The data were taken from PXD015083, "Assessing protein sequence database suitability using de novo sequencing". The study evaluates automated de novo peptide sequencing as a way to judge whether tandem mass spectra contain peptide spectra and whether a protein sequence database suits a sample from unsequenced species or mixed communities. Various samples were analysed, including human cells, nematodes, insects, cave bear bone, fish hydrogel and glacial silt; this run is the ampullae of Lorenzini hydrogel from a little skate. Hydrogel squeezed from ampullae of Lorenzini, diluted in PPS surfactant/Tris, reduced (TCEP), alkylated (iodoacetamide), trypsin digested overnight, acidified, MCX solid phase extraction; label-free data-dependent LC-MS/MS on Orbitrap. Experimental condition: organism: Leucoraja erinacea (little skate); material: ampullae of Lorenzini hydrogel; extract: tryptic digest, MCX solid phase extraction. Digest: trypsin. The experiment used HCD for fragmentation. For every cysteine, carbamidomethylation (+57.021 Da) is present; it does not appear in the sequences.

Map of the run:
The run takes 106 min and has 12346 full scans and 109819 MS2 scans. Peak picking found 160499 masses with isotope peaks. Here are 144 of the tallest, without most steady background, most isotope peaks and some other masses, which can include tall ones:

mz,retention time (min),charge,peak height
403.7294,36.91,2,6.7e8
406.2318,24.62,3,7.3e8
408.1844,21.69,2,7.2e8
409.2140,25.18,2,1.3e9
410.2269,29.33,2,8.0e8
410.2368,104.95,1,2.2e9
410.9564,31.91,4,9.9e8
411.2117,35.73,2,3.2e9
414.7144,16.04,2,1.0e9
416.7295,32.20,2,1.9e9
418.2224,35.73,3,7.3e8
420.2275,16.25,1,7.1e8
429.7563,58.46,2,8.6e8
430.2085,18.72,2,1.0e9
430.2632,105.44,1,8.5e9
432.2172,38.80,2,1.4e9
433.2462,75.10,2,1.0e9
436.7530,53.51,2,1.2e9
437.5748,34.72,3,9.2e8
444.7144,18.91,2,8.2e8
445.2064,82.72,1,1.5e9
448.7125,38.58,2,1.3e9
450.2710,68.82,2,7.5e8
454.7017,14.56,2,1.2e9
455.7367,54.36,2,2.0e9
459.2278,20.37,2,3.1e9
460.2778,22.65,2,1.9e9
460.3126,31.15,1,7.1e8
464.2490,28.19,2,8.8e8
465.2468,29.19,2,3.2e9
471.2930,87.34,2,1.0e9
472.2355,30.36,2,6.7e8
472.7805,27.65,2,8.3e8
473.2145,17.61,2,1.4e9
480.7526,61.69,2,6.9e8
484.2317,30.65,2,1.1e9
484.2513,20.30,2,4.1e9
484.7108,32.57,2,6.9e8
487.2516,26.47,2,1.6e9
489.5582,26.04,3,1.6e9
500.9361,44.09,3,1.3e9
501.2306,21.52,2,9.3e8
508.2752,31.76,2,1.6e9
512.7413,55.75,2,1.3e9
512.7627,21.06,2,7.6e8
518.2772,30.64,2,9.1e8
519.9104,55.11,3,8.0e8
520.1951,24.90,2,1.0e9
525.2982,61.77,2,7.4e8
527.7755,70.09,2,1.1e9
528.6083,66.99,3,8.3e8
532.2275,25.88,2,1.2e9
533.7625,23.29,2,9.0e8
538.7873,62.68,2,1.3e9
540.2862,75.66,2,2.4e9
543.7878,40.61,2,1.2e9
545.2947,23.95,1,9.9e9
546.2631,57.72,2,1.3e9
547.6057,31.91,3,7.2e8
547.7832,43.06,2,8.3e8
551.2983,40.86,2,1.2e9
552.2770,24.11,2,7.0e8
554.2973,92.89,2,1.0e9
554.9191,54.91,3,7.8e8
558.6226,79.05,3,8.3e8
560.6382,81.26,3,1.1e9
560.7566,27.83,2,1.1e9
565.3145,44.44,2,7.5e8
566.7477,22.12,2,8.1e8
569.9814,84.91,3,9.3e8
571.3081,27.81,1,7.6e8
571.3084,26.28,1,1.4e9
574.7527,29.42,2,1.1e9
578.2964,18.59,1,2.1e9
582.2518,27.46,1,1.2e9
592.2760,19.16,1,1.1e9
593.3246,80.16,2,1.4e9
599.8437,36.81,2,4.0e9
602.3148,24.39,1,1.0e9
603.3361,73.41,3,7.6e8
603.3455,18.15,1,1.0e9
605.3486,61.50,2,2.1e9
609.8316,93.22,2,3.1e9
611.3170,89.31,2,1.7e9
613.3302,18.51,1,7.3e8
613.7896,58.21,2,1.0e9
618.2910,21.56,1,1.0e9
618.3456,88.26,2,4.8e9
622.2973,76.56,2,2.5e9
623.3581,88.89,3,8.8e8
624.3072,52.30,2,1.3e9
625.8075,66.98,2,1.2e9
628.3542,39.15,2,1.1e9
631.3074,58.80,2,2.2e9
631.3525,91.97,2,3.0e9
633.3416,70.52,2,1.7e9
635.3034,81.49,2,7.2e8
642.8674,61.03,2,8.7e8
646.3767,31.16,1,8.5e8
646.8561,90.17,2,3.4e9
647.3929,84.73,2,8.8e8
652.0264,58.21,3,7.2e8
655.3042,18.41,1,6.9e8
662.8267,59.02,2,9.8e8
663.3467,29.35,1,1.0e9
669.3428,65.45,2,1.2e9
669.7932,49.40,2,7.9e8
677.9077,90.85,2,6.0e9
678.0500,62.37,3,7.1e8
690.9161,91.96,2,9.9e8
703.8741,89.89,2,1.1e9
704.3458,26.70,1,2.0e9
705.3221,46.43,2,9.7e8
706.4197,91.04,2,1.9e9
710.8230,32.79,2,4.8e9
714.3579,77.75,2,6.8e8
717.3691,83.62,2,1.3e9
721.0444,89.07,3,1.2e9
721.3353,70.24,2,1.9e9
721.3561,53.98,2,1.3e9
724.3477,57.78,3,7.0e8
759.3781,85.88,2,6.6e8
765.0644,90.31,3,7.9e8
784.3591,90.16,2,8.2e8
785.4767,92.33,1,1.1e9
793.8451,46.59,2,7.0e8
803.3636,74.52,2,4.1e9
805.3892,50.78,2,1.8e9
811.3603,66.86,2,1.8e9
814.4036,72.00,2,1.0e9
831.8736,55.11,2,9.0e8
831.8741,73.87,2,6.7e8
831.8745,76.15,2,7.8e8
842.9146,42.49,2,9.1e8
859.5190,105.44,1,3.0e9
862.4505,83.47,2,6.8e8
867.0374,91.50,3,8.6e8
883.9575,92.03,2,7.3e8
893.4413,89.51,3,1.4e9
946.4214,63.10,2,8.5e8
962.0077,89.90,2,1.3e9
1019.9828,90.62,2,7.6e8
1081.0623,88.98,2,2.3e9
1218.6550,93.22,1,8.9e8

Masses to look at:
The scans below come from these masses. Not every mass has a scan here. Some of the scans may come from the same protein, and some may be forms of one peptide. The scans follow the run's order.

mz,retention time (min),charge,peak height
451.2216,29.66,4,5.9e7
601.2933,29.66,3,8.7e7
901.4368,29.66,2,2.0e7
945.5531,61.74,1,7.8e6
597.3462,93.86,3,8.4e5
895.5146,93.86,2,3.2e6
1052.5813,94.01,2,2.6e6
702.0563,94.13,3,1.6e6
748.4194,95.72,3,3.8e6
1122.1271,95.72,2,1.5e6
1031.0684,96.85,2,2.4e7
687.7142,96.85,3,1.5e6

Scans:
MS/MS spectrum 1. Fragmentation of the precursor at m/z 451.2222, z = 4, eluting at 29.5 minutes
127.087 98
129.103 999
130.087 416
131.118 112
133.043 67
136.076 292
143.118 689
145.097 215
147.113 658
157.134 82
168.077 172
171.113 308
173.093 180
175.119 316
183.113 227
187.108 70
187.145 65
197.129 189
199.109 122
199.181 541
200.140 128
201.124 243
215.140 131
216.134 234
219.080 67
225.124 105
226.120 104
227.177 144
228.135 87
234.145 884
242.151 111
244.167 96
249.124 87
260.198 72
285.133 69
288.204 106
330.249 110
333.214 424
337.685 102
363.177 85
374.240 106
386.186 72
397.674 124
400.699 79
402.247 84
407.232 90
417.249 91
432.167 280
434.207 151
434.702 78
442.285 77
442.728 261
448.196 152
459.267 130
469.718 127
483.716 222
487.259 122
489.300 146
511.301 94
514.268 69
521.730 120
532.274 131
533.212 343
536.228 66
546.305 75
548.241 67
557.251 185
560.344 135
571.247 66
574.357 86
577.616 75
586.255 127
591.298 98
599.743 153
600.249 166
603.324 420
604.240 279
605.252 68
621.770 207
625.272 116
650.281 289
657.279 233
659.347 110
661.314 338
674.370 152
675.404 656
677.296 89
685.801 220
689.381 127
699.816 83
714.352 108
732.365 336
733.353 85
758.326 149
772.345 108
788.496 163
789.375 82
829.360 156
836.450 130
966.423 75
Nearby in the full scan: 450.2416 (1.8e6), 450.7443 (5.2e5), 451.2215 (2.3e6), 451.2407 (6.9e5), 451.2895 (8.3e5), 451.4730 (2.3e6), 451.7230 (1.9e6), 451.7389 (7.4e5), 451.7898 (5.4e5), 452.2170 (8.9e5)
Shortlist:
1. ATCRDPQHFEAGVVSK | confident, 99%
Source protein: Transcobalamin 1 (TCN1, A0A0B4UD87, Leucoraja erinaceus)
Annotated peaks:
y1 +K 147.11
y2 +S 234.15
y3 +V 333.21
y5 +GV 489.30
y6 +A 560.34
y7 +E 689.38
y8 +F 836.45
y9²⁺ +H 487.26
y15³⁺ 577.62
b2 +AT 173.09
b7 829.36
b8 +H 966.42
b8²⁺ 483.72
b9²⁺ +F 557.25
b10²⁺ +E 621.77
b12²⁺ +AG 685.80
y1-H2O 129.10
y1-NH3 130.09
y2-H2O 216.13
y11-NH3²⁺ 591.30
b9-H2O²⁺ 548.24
a2 145.10
int AGV 228.14
int PQH 363.18
int CRD 432.17
int TCRD 533.21
C(cam) immonium 133.04

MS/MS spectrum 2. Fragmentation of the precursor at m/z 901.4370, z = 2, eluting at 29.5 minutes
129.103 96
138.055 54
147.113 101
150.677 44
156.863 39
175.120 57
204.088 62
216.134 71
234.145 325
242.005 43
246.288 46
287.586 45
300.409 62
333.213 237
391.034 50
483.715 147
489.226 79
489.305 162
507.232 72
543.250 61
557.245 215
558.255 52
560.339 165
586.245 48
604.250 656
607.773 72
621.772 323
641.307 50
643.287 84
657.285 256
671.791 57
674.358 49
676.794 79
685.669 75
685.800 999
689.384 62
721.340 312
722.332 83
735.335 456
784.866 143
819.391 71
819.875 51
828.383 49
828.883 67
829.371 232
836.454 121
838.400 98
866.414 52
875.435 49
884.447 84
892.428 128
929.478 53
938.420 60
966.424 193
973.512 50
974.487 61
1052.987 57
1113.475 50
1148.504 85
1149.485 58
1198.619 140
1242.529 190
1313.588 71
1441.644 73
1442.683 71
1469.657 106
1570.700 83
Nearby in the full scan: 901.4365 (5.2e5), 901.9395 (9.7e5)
Same neutral mass as scan 1, in a different charge state and at about the same time. Shared peaks include that scan's b12²⁺, y1, y2, y3, y5, y6, y7 and y8.
Shortlist:
1. ATCRDPQHFEAGVVSK | confident, 99%
Source protein: Transcobalamin 1 (TCN1, A0A0B4UD87, Leucoraja erinaceus)
Annotated peaks:
y1 +K 147.11
y2 +S 234.15
y3 +V 333.21
y5 +GV 489.31
y6 +A 560.34
y7 +E 689.38
y8 +F 836.45
y9 +H 973.51
y11 +PQ 1198.62
b4 489.23
b5 +D 604.25
b7 +PQ 829.37
b8 +H 966.42
b8²⁺ 483.72
b9 +F 1113.48
b9²⁺ 557.25
b10 +E 1242.53
b10²⁺ 621.77
b11 +A 1313.59
b11²⁺ 657.29
b12²⁺ +G 685.80
b13 +V 1469.66
b13²⁺ 735.34
b14²⁺ +V 784.87
b15²⁺ +S 828.38
y1-H2O 129.10
y2-H2O 216.13
b5-H2O 586.25
b12-H2O²⁺ 676.79
b15-H2O²⁺ 819.39
b15-NH3²⁺ 819.88
a8 938.42
p-H2O²⁺ 892.43
b15²⁺ iso1 828.88

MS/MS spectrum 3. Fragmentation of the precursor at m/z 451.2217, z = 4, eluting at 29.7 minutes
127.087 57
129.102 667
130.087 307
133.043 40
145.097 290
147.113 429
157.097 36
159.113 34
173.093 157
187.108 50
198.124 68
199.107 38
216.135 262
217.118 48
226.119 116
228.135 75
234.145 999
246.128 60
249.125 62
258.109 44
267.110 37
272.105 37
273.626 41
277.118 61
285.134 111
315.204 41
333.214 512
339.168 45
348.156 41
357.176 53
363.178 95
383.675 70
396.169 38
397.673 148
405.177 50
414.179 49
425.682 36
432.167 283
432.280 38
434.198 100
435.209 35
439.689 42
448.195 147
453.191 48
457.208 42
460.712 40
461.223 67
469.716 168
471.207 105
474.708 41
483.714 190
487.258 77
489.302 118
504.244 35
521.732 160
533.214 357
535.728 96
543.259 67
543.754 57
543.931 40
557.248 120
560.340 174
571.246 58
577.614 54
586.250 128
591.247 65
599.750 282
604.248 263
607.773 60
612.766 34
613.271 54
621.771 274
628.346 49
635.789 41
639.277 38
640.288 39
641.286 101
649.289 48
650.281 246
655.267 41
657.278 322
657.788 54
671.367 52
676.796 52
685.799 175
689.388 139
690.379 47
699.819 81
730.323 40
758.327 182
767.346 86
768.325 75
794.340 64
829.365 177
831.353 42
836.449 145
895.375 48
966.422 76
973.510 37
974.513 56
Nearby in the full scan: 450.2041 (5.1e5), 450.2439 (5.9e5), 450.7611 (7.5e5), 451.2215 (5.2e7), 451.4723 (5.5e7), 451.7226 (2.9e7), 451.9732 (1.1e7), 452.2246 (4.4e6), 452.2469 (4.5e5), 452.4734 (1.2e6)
The same neutral mass as scan 2, at another charge and at about the same time. Recurring here: that scan's y1, y2, y3, y5, y6, y7, y8 and y9.
Shortlist:
1. ATCRDPQHFEAGVVSK | confident, 99%
Source protein: Transcobalamin 1 (TCN1, A0A0B4UD87, Leucoraja erinaceus)
Annotated peaks:
y1 +K 147.11
y2 +S 234.15
y3 +V 333.21
y4 +V 432.28
y5 +G 489.30
y6 +A 560.34
y7 +E 689.39
y8 +F 836.45
y9 +H 973.51
y9²⁺ 487.26
y14³⁺ 543.93
y15³⁺ +T 577.61
b2 +AT 173.09
b5 +CRD 604.25
b7 +PQ 829.37
b8 +H 966.42
b8²⁺ 483.71
b9²⁺ +F 557.25
b10²⁺ +E 621.77
b12²⁺ +AG 685.80
y1-H2O 129.10
y1-NH3 130.09
y2-H2O 216.14
y2-NH3 217.12
y3-H2O 315.20
y7-H2O 671.37
b8-H2O²⁺ 474.71
b10-H2O²⁺ 612.77
b12-H2O²⁺ 676.80
a2 145.10
int GV 157.10
int VS-CO 159.11
int VS 187.11
int PQ-CO 198.12
int PQ 226.12
int AGV 228.14
int FE-CO 249.13
int EAG 258.11
int FE 277.12
int HF 285.13
int FEA 348.16
int EAGV 357.18
int PQH 363.18
int HFE-H2O 396.17
int FEAG 405.18
int HFE 414.18
int CRD 432.17
int TCRD 533.21
C(cam) immonium 133.04

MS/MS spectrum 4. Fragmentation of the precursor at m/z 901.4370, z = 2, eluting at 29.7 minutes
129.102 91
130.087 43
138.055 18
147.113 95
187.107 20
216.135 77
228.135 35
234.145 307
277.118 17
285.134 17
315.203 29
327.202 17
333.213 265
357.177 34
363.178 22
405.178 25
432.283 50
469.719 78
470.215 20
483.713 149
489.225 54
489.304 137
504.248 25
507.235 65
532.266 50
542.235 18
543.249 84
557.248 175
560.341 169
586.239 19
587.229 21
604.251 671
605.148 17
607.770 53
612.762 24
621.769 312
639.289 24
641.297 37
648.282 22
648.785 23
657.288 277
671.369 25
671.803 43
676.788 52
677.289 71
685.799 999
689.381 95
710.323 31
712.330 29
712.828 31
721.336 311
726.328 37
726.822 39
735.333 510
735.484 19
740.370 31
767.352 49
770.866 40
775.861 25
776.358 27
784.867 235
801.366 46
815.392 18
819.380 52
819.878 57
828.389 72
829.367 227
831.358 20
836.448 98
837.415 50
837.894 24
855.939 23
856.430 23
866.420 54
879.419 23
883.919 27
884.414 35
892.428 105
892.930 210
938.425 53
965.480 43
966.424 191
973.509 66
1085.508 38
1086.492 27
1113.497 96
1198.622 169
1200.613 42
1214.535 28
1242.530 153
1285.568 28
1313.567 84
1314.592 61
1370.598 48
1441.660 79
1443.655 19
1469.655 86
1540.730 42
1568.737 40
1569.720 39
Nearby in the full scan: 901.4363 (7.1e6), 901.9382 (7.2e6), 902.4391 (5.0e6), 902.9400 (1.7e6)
The same precursor as scan 2 and at about the same time. The peaks in common include that scan's y2, y3, y5, y6, y7, y8, y9 and y11.
Shortlist:
1. ATCRDPQHFEAGVVSK | confident, 99%
Source protein: Transcobalamin 1 (TCN1, A0A0B4UD87, Leucoraja erinaceus)
Annotated peaks:
y1 +K 147.11
y2 +S 234.15
y3 +V 333.21
y4 +V 432.28
y5 +G 489.30
y6 +A 560.34
y7 +E 689.38
y8 +F 836.45
y9 +H 973.51
y11 +PQ 1198.62
y14²⁺ +CRD 815.39
b4 489.23
b5 +D 604.25
b7 +PQ 829.37
b8 +H 966.42
b8²⁺ 483.71
b9 +F 1113.50
b9²⁺ 557.25
b10 +E 1242.53
b10²⁺ 621.77
b11 +A 1313.57
b11²⁺ 657.29
b12 +G 1370.60
b12²⁺ 685.80
b13 +V 1469.66
b13²⁺ 735.33
b14 +V 1568.74
b14²⁺ 784.87
b15²⁺ +S 828.39
y1-H2O 129.10
y1-NH3 130.09
y2-H2O 216.14
y3-H2O 315.20
y7-H2O 671.37
b5-H2O 586.24
b5-NH3 587.23
b10-H2O²⁺ 612.76
b11-H2O²⁺ 648.28
b12-H2O²⁺ 676.79
b12-NH3²⁺ 677.29
b13-H2O²⁺ 726.33
b13-NH3²⁺ 726.82
b14-H2O²⁺ 775.86
b14-NH3²⁺ 776.36
b15-H2O²⁺ 819.38
b15-NH3²⁺ 819.88
a7 801.37
a8 938.43
a10 1214.54
a11 1285.57
a13 1441.66
a14 1540.73
p-H2O²⁺ 892.43
p-NH3²⁺ 892.93
int VS 187.11
int AGV 228.14
int FE 277.12
int HF 285.13
int AGVV 327.20
int EAGV 357.18
int PQH 363.18
int FEAG 405.18
int QHFE 542.24
int PQHFE 639.29
int PQHFEA 710.32
b11-H2O²⁺ iso1 648.79

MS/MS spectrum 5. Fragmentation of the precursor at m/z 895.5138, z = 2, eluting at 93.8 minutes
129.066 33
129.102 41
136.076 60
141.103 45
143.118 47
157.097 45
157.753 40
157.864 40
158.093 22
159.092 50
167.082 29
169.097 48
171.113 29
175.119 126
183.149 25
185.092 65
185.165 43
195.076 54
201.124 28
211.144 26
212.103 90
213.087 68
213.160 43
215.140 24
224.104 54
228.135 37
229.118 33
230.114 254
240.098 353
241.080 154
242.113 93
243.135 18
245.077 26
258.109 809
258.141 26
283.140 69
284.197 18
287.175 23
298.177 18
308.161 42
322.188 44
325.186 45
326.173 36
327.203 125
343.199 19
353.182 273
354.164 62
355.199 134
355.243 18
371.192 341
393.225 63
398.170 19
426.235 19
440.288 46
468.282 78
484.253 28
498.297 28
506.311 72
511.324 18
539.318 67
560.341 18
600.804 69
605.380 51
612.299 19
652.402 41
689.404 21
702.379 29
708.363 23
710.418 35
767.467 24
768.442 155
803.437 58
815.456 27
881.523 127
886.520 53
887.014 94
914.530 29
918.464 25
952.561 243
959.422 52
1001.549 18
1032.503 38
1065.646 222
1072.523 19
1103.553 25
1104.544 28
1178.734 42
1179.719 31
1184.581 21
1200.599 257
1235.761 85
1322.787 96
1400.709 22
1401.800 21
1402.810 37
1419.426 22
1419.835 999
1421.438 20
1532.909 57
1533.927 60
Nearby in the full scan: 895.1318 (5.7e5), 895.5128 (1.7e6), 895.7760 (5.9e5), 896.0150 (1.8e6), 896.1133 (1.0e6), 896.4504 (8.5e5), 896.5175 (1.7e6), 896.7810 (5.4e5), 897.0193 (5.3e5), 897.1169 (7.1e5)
Shortlist:
1. QEIPSGLLALYVLAFR | confident, 99%
Source protein: Transcobalamin 1 (TCN1, A0A0B4UD87, Leucoraja erinaceus)
Annotated peaks:
y1 +R 175.12
y2 +F 322.19
y3 +A 393.23
y4 +L 506.31
y5 +V 605.38
y6 +Y 768.44
y7 +L 881.52
y8 +A 952.56
y9 +L 1065.65
y10 +L 1178.73
y11 +G 1235.76
y12 +S 1322.79
y13 +P 1419.84
y13²⁺ 710.42
y14 +I 1532.91
b2 +QE 258.11
b3 +I 371.19
b6 +PSG 612.30
y1-NH3 158.09
y13-NH3 1402.81
b2-H2O 240.10
b2-NH3 241.08
b3-H2O 353.18
b3-NH3 354.16
b7-NH3 708.36
a2 230.11
a3 343.20
int GL-CO 143.12
int PS-CO 157.10
int PS-H2O 167.08
int GL 171.11
int IP-CO 183.15
int PS 185.09
int VL-CO 185.17
int IP 211.14
int VL 213.16
int EI-CO 215.14
int PSG-H2O 224.10
int PSG 242.11
int EI 243.14
int GLL 284.20
int IPS 298.18
int IPSG 355.20
int PSGLL 468.28
int PSGLLA 539.32
Y immonium 136.08

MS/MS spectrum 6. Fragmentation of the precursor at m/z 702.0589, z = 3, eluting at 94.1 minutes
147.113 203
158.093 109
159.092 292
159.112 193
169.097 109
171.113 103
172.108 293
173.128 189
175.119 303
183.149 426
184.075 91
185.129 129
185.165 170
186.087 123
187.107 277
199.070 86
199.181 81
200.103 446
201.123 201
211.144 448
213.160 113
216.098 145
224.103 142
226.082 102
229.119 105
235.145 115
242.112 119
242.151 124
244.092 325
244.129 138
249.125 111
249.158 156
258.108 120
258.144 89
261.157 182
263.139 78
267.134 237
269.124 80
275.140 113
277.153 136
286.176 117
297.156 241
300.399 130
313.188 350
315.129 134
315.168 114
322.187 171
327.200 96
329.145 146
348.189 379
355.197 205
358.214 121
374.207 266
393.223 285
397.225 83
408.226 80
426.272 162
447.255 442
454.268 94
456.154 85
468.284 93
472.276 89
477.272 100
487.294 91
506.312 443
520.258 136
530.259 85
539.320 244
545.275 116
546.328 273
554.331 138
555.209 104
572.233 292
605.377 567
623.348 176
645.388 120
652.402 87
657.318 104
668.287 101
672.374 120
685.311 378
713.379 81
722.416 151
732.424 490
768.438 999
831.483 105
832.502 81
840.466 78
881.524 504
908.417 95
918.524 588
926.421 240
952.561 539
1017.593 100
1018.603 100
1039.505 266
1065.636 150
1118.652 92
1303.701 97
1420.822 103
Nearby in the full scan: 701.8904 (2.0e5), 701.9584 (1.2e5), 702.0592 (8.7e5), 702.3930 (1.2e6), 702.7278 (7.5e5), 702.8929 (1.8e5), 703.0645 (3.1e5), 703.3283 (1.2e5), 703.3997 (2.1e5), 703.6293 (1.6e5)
Against scan 5, the neutral mass is about 314.14 Da heavier. Shared peaks include that scan's y2, y3, y4, y5, y6, y7, y8 and y9. Shifted by that mass: scan 5's b6 to 926.42 (b9 here).
Shortlist:
1. NEAQEIPSGLLALYVLAFR | fairly confident, 90%
Source protein: Transcobalamin 1 (TCN1, A0A0B4UD87, Leucoraja erinaceus)
Annotated peaks:
y1 +R 175.12
y2 +F 322.19
y3 +A 393.22
y4 +L 506.31
y5 +V 605.38
y6 +Y 768.44
y7 +L 881.52
y8 +A 952.56
y9 +L 1065.64
y15²⁺ 831.48
b2 +NE 244.09
b3 +A 315.13
b5 +QE 572.23
b6 +I 685.31
b9 +PSG 926.42
b10 +L 1039.51
y1-NH3 158.09
b2-H2O 226.08
b5-NH3 555.21
b6-NH3 668.29
b9-H2O 908.42
a2 216.10
a6 657.32
int PSG-H2O 224.10
int PSG 242.11
int SGL 258.14
int EAQ 329.15
int ALY 348.19
int IPSG 355.20
int PSGLL 468.28
int PSGLLA 539.32

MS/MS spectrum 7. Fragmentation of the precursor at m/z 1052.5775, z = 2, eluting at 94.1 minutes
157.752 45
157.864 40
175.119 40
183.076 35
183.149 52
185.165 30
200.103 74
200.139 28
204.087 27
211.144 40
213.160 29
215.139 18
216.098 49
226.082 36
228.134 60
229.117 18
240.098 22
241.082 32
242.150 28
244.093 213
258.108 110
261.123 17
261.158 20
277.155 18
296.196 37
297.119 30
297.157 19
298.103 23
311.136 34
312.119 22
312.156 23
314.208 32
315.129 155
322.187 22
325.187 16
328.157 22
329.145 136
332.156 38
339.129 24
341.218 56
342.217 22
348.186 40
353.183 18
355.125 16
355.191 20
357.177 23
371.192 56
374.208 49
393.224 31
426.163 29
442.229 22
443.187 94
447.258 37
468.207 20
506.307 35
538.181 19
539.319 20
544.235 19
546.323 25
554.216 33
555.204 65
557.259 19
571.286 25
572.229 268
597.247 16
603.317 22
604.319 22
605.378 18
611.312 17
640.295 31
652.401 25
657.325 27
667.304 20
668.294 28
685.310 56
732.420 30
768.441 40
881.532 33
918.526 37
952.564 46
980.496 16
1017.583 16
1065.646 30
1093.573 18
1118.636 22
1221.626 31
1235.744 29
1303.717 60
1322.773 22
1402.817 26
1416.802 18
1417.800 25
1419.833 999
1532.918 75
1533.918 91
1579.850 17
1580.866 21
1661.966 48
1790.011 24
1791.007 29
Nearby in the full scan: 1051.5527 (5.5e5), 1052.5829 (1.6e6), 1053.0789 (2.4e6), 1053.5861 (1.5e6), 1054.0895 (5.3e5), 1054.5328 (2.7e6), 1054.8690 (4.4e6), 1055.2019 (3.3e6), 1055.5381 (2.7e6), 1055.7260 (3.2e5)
The same neutral mass as scan 6, at another charge and at about the same time. Recurring here: scan 6's y2, y3, y4, y5, y6, y7, y8 and y9.
Shortlist:
1. NEAQEIPSGLLALYVLAFR | confident, 99%
Source protein: Transcobalamin 1 (TCN1, A0A0B4UD87, Leucoraja erinaceus)
Annotated peaks:
y1 +R 175.12
y2 +F 322.19
y3 +A 393.22
y4 +L 506.31
y5 +V 605.38
y6 +Y 768.44
y7 +L 881.53
y8 +A 952.56
y9 +L 1065.65
y11 +GL 1235.74
y12 +S 1322.77
y13 +P 1419.83
y14 +I 1532.92
y15 +E 1661.97
y16 +Q 1790.01
b2 +NE 244.09
b3 +A 315.13
b4 +Q 443.19
b5 +E 572.23
b6 +I 685.31
y13-NH3 1402.82
b2-H2O 226.08
b3-H2O 297.12
b3-NH3 298.10
b4-NH3 426.16
b5-H2O 554.22
b5-NH3 555.20
b6-H2O 667.30
b6-NH3 668.29
a2 216.10
a5 544.24
int IP-CO 183.15
int VL-CO 185.17
int AQ 200.10
int IP 211.14
int VL 213.16
int QE-H2O 240.10
int QE 258.11
int LY 277.16
int EAQ-H2O 311.14
int EAQ 329.15
int QEI-H2O 353.18
int QEI 371.19
int AQEI 442.23
int ALYV 447.26
int PSGLLA 539.32
y14 iso1 1533.92
y16 iso1 1791.01

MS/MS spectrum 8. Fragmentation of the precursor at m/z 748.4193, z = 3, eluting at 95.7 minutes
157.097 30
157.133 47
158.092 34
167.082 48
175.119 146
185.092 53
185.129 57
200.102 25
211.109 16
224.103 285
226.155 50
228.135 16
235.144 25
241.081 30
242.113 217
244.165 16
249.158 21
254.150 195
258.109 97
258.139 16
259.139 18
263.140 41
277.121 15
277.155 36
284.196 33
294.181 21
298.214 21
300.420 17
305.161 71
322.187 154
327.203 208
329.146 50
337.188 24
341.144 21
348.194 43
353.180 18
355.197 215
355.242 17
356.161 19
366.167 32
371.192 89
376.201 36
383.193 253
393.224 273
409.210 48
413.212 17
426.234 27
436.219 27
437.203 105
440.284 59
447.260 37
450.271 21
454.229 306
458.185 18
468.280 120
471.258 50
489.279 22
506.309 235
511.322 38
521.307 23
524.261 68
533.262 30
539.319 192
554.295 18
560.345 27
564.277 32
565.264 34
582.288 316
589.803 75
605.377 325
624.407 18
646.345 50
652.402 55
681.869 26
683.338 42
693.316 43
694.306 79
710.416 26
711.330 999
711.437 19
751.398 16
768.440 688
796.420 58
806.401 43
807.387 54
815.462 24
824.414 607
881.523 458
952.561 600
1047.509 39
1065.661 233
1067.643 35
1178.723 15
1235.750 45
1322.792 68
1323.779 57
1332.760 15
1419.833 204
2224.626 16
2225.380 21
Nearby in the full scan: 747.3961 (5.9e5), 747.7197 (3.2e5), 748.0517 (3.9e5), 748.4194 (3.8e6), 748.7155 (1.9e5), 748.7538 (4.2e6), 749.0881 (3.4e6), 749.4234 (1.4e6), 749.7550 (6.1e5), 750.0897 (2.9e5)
Shortlist:
1. [Delta:H(2)C(2)]-LNEAQEIPSGLLALYVLAFR | doubtful, 35%
2. other | leaning, 65%
Source protein: Transcobalamin 1 (TCN1, A0A0B4UD87, Leucoraja erinaceus), if the peptide is right
Annotated peaks:
y1 +R 175.12
y2 +F 322.19
y3 +A 393.22
y4 +L 506.31
y5 +V 605.38
y6 +Y 768.44
y7 +L 881.52
y8 +A 952.56
y10 +LL 1178.72
y11 +G 1235.75
y12 +S 1322.79
y13 +P 1419.83
y13²⁺ 710.42
b2 +[Delta:H(2)C(2)]-LN 254.15
b3 +E 383.19
b4 +A 454.23
b5 +Q 582.29
b6 +E 711.33
b7 +I 824.41
y1-NH3 158.09
y2-NH3 305.16
y3-NH3 376.20
y4-NH3 489.28
b3-NH3 366.17
b4-H2O 436.22
b4-NH3 437.20
b5-H2O 564.28
b5-NH3 565.26
b6-H2O 693.32
b6-NH3 694.31
b7-H2O 806.40
b7-NH3 807.39
b10-H2O 1047.51
a2 226.16
a3 355.20
a4 426.23
a5 554.30
a6 683.34
a7 796.42
int PS-CO 157.10
int LA-CO 157.13
int PS-H2O 167.08
int PS 185.09
int LA 185.13
int AQ 200.10
int PSG-H2O 224.10
int YV-CO 235.14
int PSG 242.11
int LY-CO 249.16
int QE 258.11
int YV 263.14
int LY 277.16
int GLL 284.20
int LLA 298.21
int EAQ 329.15
int ALY 348.19
int QEI-H2O 353.18
int QEI 371.19
int ALYV 447.26
int EAQE 458.19
int PSGLL 468.28
int PSGLLA 539.32

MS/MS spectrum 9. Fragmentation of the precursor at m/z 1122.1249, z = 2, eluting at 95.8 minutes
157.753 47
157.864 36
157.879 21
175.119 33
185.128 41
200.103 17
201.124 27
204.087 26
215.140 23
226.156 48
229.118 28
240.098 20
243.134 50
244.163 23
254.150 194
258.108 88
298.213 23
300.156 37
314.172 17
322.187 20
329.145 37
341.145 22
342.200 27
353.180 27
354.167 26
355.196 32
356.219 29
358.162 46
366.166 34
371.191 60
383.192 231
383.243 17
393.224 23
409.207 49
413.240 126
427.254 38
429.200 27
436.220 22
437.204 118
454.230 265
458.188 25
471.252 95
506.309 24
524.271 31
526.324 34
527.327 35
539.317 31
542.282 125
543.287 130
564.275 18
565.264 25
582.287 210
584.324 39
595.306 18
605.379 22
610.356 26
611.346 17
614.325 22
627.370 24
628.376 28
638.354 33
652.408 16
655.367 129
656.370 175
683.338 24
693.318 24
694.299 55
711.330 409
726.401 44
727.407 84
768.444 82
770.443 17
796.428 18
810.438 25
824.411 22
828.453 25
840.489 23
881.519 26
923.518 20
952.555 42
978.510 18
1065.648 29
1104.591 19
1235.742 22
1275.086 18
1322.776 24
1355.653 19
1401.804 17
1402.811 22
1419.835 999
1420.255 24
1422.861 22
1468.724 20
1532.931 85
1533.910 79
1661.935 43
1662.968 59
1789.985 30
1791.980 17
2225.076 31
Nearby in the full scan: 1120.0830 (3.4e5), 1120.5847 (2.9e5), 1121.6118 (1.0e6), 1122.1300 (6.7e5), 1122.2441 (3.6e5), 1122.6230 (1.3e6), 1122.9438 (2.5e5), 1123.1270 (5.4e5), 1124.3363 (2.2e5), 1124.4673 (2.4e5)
Compared with scan 6, the neutral mass is about 139.08 Da heavier. Shared peaks include that scan's y2, y3, y4, y5, y6, y7, y8 and y9. Moved by the same mass: that scan's b5 to 711.33 (b6 here), b6 to 824.41 (b7 here).
Shortlist:
1. [Delta:H(2)C(2)]-LNEAQEIPSGLLALYVLAFR | fairly confident, 85%
2. other | doubtful, 15%
Source protein: Transcobalamin 1 (TCN1, A0A0B4UD87, Leucoraja erinaceus)
Annotated peaks:
y1 +R 175.12
y2 +F 322.19
y3 +A 393.22
y4 +L 506.31
y5 +V 605.38
y6 +Y 768.44
y7 +L 881.52
y8 +A 952.56
y9 +L 1065.65
y11 +GL 1235.74
y12 +S 1322.78
y13 +P 1419.84
y14 +I 1532.93
y15 +E 1661.94
b2 +[Delta:H(2)C(2)]-LN 254.15
b3 +E 383.19
b4 +A 454.23
b5 +Q 582.29
b6 +E 711.33
b7 +I 824.41
y13-H2O 1401.80
y13-NH3 1402.81
b3-NH3 366.17
b4-H2O 436.22
b4-NH3 437.20
b5-H2O 564.28
b5-NH3 565.26
b6-H2O 693.32
b6-NH3 694.30
a2 226.16
a3 355.20
a6 683.34
int LA 185.13
int AQ 200.10
int EI-CO 215.14
int QE-H2O 240.10
int EI 243.13
int QE 258.11
int LLA 298.21
int EAQ 329.15
int QEI-H2O 353.18
int QEI 371.19
int EAQE 458.19
int PSGLLA 539.32

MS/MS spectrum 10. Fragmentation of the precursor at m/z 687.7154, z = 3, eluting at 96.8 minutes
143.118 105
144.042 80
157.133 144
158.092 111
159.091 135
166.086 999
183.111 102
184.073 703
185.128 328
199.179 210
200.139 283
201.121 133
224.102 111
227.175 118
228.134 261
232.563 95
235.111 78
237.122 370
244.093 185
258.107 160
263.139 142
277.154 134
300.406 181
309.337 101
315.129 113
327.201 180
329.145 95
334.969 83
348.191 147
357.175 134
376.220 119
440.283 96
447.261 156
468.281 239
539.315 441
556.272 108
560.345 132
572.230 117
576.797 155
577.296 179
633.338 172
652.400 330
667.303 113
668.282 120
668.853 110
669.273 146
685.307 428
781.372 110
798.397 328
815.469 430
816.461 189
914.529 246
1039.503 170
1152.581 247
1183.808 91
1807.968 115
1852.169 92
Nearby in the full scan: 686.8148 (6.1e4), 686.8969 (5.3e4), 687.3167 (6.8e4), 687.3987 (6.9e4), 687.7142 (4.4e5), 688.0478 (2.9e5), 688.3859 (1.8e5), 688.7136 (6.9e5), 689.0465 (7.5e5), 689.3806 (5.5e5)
Shortlist:
1. LNEAQEIPSGLLALYVLAF | confident, 99%
Source protein: Transcobalamin 1 (TCN1, A0A0B4UD87, Leucoraja erinaceus)
Annotated peaks:
y1 +F 166.09
y2 +A 237.12
b2 +LN 228.13
b3 +E 357.18
b5 +AQ 556.27
b6 +E 685.31
b7 +I 798.40
b10 +PSG 1039.50
b11 +L 1152.58
b6-H2O 667.30
b6-NH3 668.28
b7-NH3 781.37
b17-NH3 1807.97
a2 200.14
int NEA 315.13
int EAQ 329.15
int ALY 348.19
int LYV 376.22
int ALYV 447.26
int PSGLL 468.28
int PSGLLA 539.32

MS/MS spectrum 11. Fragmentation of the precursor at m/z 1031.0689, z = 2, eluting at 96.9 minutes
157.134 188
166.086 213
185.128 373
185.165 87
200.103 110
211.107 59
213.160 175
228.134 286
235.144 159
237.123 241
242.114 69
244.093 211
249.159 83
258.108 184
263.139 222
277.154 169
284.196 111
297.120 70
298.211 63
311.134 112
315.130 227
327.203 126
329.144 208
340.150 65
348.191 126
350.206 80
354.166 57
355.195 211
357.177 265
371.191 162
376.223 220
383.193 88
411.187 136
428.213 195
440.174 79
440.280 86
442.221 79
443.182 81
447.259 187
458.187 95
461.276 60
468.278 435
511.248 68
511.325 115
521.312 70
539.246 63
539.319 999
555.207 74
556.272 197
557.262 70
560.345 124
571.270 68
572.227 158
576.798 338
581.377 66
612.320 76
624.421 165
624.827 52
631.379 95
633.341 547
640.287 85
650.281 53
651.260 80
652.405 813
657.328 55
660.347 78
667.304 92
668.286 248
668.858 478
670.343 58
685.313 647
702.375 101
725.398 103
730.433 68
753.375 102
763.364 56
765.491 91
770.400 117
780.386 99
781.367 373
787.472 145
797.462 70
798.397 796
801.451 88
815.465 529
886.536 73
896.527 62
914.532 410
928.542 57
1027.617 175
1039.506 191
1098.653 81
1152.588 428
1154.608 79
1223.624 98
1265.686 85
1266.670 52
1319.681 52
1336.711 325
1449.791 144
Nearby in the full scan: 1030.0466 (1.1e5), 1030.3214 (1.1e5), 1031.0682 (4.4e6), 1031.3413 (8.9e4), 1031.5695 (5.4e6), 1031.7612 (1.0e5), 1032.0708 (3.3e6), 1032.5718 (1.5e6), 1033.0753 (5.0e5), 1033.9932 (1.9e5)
Same neutral mass as scan 10, in a different charge state and at about the same time. Recurring here: scan 10's b3, b5, b6, b7, b10, b11, y1 and y2.
Shortlist:
1. LNEAQEIPSGLLALYVLAF | confident, 99%
Source protein: Transcobalamin 1 (TCN1, A0A0B4UD87, Leucoraja erinaceus)
Annotated peaks:
y1 +F 166.09
y2 +A 237.12
y3 +L 350.21
b2 +LN 228.13
b3 +E 357.18
b4 +A 428.21
b5 +Q 556.27
b6 +E 685.31
b7 +I 798.40
b10 +PSG 1039.51
b11 +L 1152.59
b13 +LA 1336.71
b14 +L 1449.79
b2-NH3 211.11
b3-NH3 340.15
b4-NH3 411.19
b5-NH3 539.25
b6-H2O 667.30
b6-NH3 668.29
b7-H2O 780.39
b7-NH3 781.37
b13-NH3 1319.68
a7 770.40
int PSG 242.11
int GLL 284.20
int NEA-H2O 297.12
int LLA 298.21
int EAQ-H2O 311.13
int NEA 315.13
int EAQ 329.14
int ALY 348.19
int IPSG 355.20
int QEI 371.19
int LYV 376.22
int ALYV 447.26
int EAQE 458.19
int LALY 461.28
int PSGLL 468.28
int PSGLLA 539.32

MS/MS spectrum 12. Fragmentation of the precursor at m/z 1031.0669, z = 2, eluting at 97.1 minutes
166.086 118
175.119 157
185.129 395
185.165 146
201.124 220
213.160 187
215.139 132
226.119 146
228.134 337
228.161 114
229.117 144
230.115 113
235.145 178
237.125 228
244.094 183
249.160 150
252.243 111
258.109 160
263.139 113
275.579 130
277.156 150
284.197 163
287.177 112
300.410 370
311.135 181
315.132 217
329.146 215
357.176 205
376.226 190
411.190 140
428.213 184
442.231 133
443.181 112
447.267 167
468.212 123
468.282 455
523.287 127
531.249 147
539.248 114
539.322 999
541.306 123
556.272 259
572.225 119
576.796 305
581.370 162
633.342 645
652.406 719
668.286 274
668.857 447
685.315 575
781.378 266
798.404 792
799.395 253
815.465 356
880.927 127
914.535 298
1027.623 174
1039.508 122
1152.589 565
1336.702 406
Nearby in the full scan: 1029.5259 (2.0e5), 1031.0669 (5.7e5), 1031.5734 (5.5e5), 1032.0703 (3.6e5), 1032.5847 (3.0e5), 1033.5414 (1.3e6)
Same precursor as scan 11 and at about the same time. Recurring here: that scan's b5, b6, b7, b10, b11, b13, y1 and y2.
Shortlist:
1. LNEAQEIPSGLLALYVLAF | confident, 99%
Source protein: Transcobalamin 1 (TCN1, A0A0B4UD87, Leucoraja erinaceus)
Annotated peaks:
y1 +F 166.09
y2 +A 237.13
b2 +LN 228.13
b3 +E 357.18
b4 +A 428.21
b5 +Q 556.27
b6 +E 685.32
b7 +I 798.40
b10 +PSG 1039.51
b11 +L 1152.59
b13 +LA 1336.70
b4-NH3 411.19
b5-NH3 539.25
b6-NH3 668.29
b7-NH3 781.38
int GLL 284.20
int EAQ-H2O 311.14
int NEA 315.13
int EAQ 329.15
int AQEI 442.23
int PSGLL 468.28
int PSGLLA 539.32

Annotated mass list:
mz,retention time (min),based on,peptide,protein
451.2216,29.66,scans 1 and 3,ATCRDPQHFEAGVVSK,TCN1
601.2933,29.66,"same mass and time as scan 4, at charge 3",ATCRDPQHFEAGVVSK,TCN1
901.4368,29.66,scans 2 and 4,ATCRDPQHFEAGVVSK,TCN1
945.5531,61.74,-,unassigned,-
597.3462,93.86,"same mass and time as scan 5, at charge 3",QEIPSGLLALYVLAFR,TCN1
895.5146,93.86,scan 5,QEIPSGLLALYVLAFR,TCN1
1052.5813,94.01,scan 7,NEAQEIPSGLLALYVLAFR,TCN1
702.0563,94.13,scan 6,NEAQEIPSGLLALYVLAFR,TCN1
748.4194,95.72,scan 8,[Delta:H(2)C(2)]-LNEAQEIPSGLLALYVLAFR (only a guess),"TCN1, if the peptide is right"
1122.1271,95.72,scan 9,[Delta:H(2)C(2)]-LNEAQEIPSGLLALYVLAFR,TCN1
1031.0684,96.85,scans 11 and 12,LNEAQEIPSGLLALYVLAF,TCN1
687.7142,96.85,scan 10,LNEAQEIPSGLLALYVLAF,TCN1

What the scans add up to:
- Scans 1, 2, 3, 4, 5, 6, 7, 9, 10, 11 and 12: 5 peptides of Transcobalamin 1 (TCN1, A0A0B4UD87, Leucoraja erinaceus). These scans cover residues 79-114 of its 417 residues. Scan 8 may belong here too.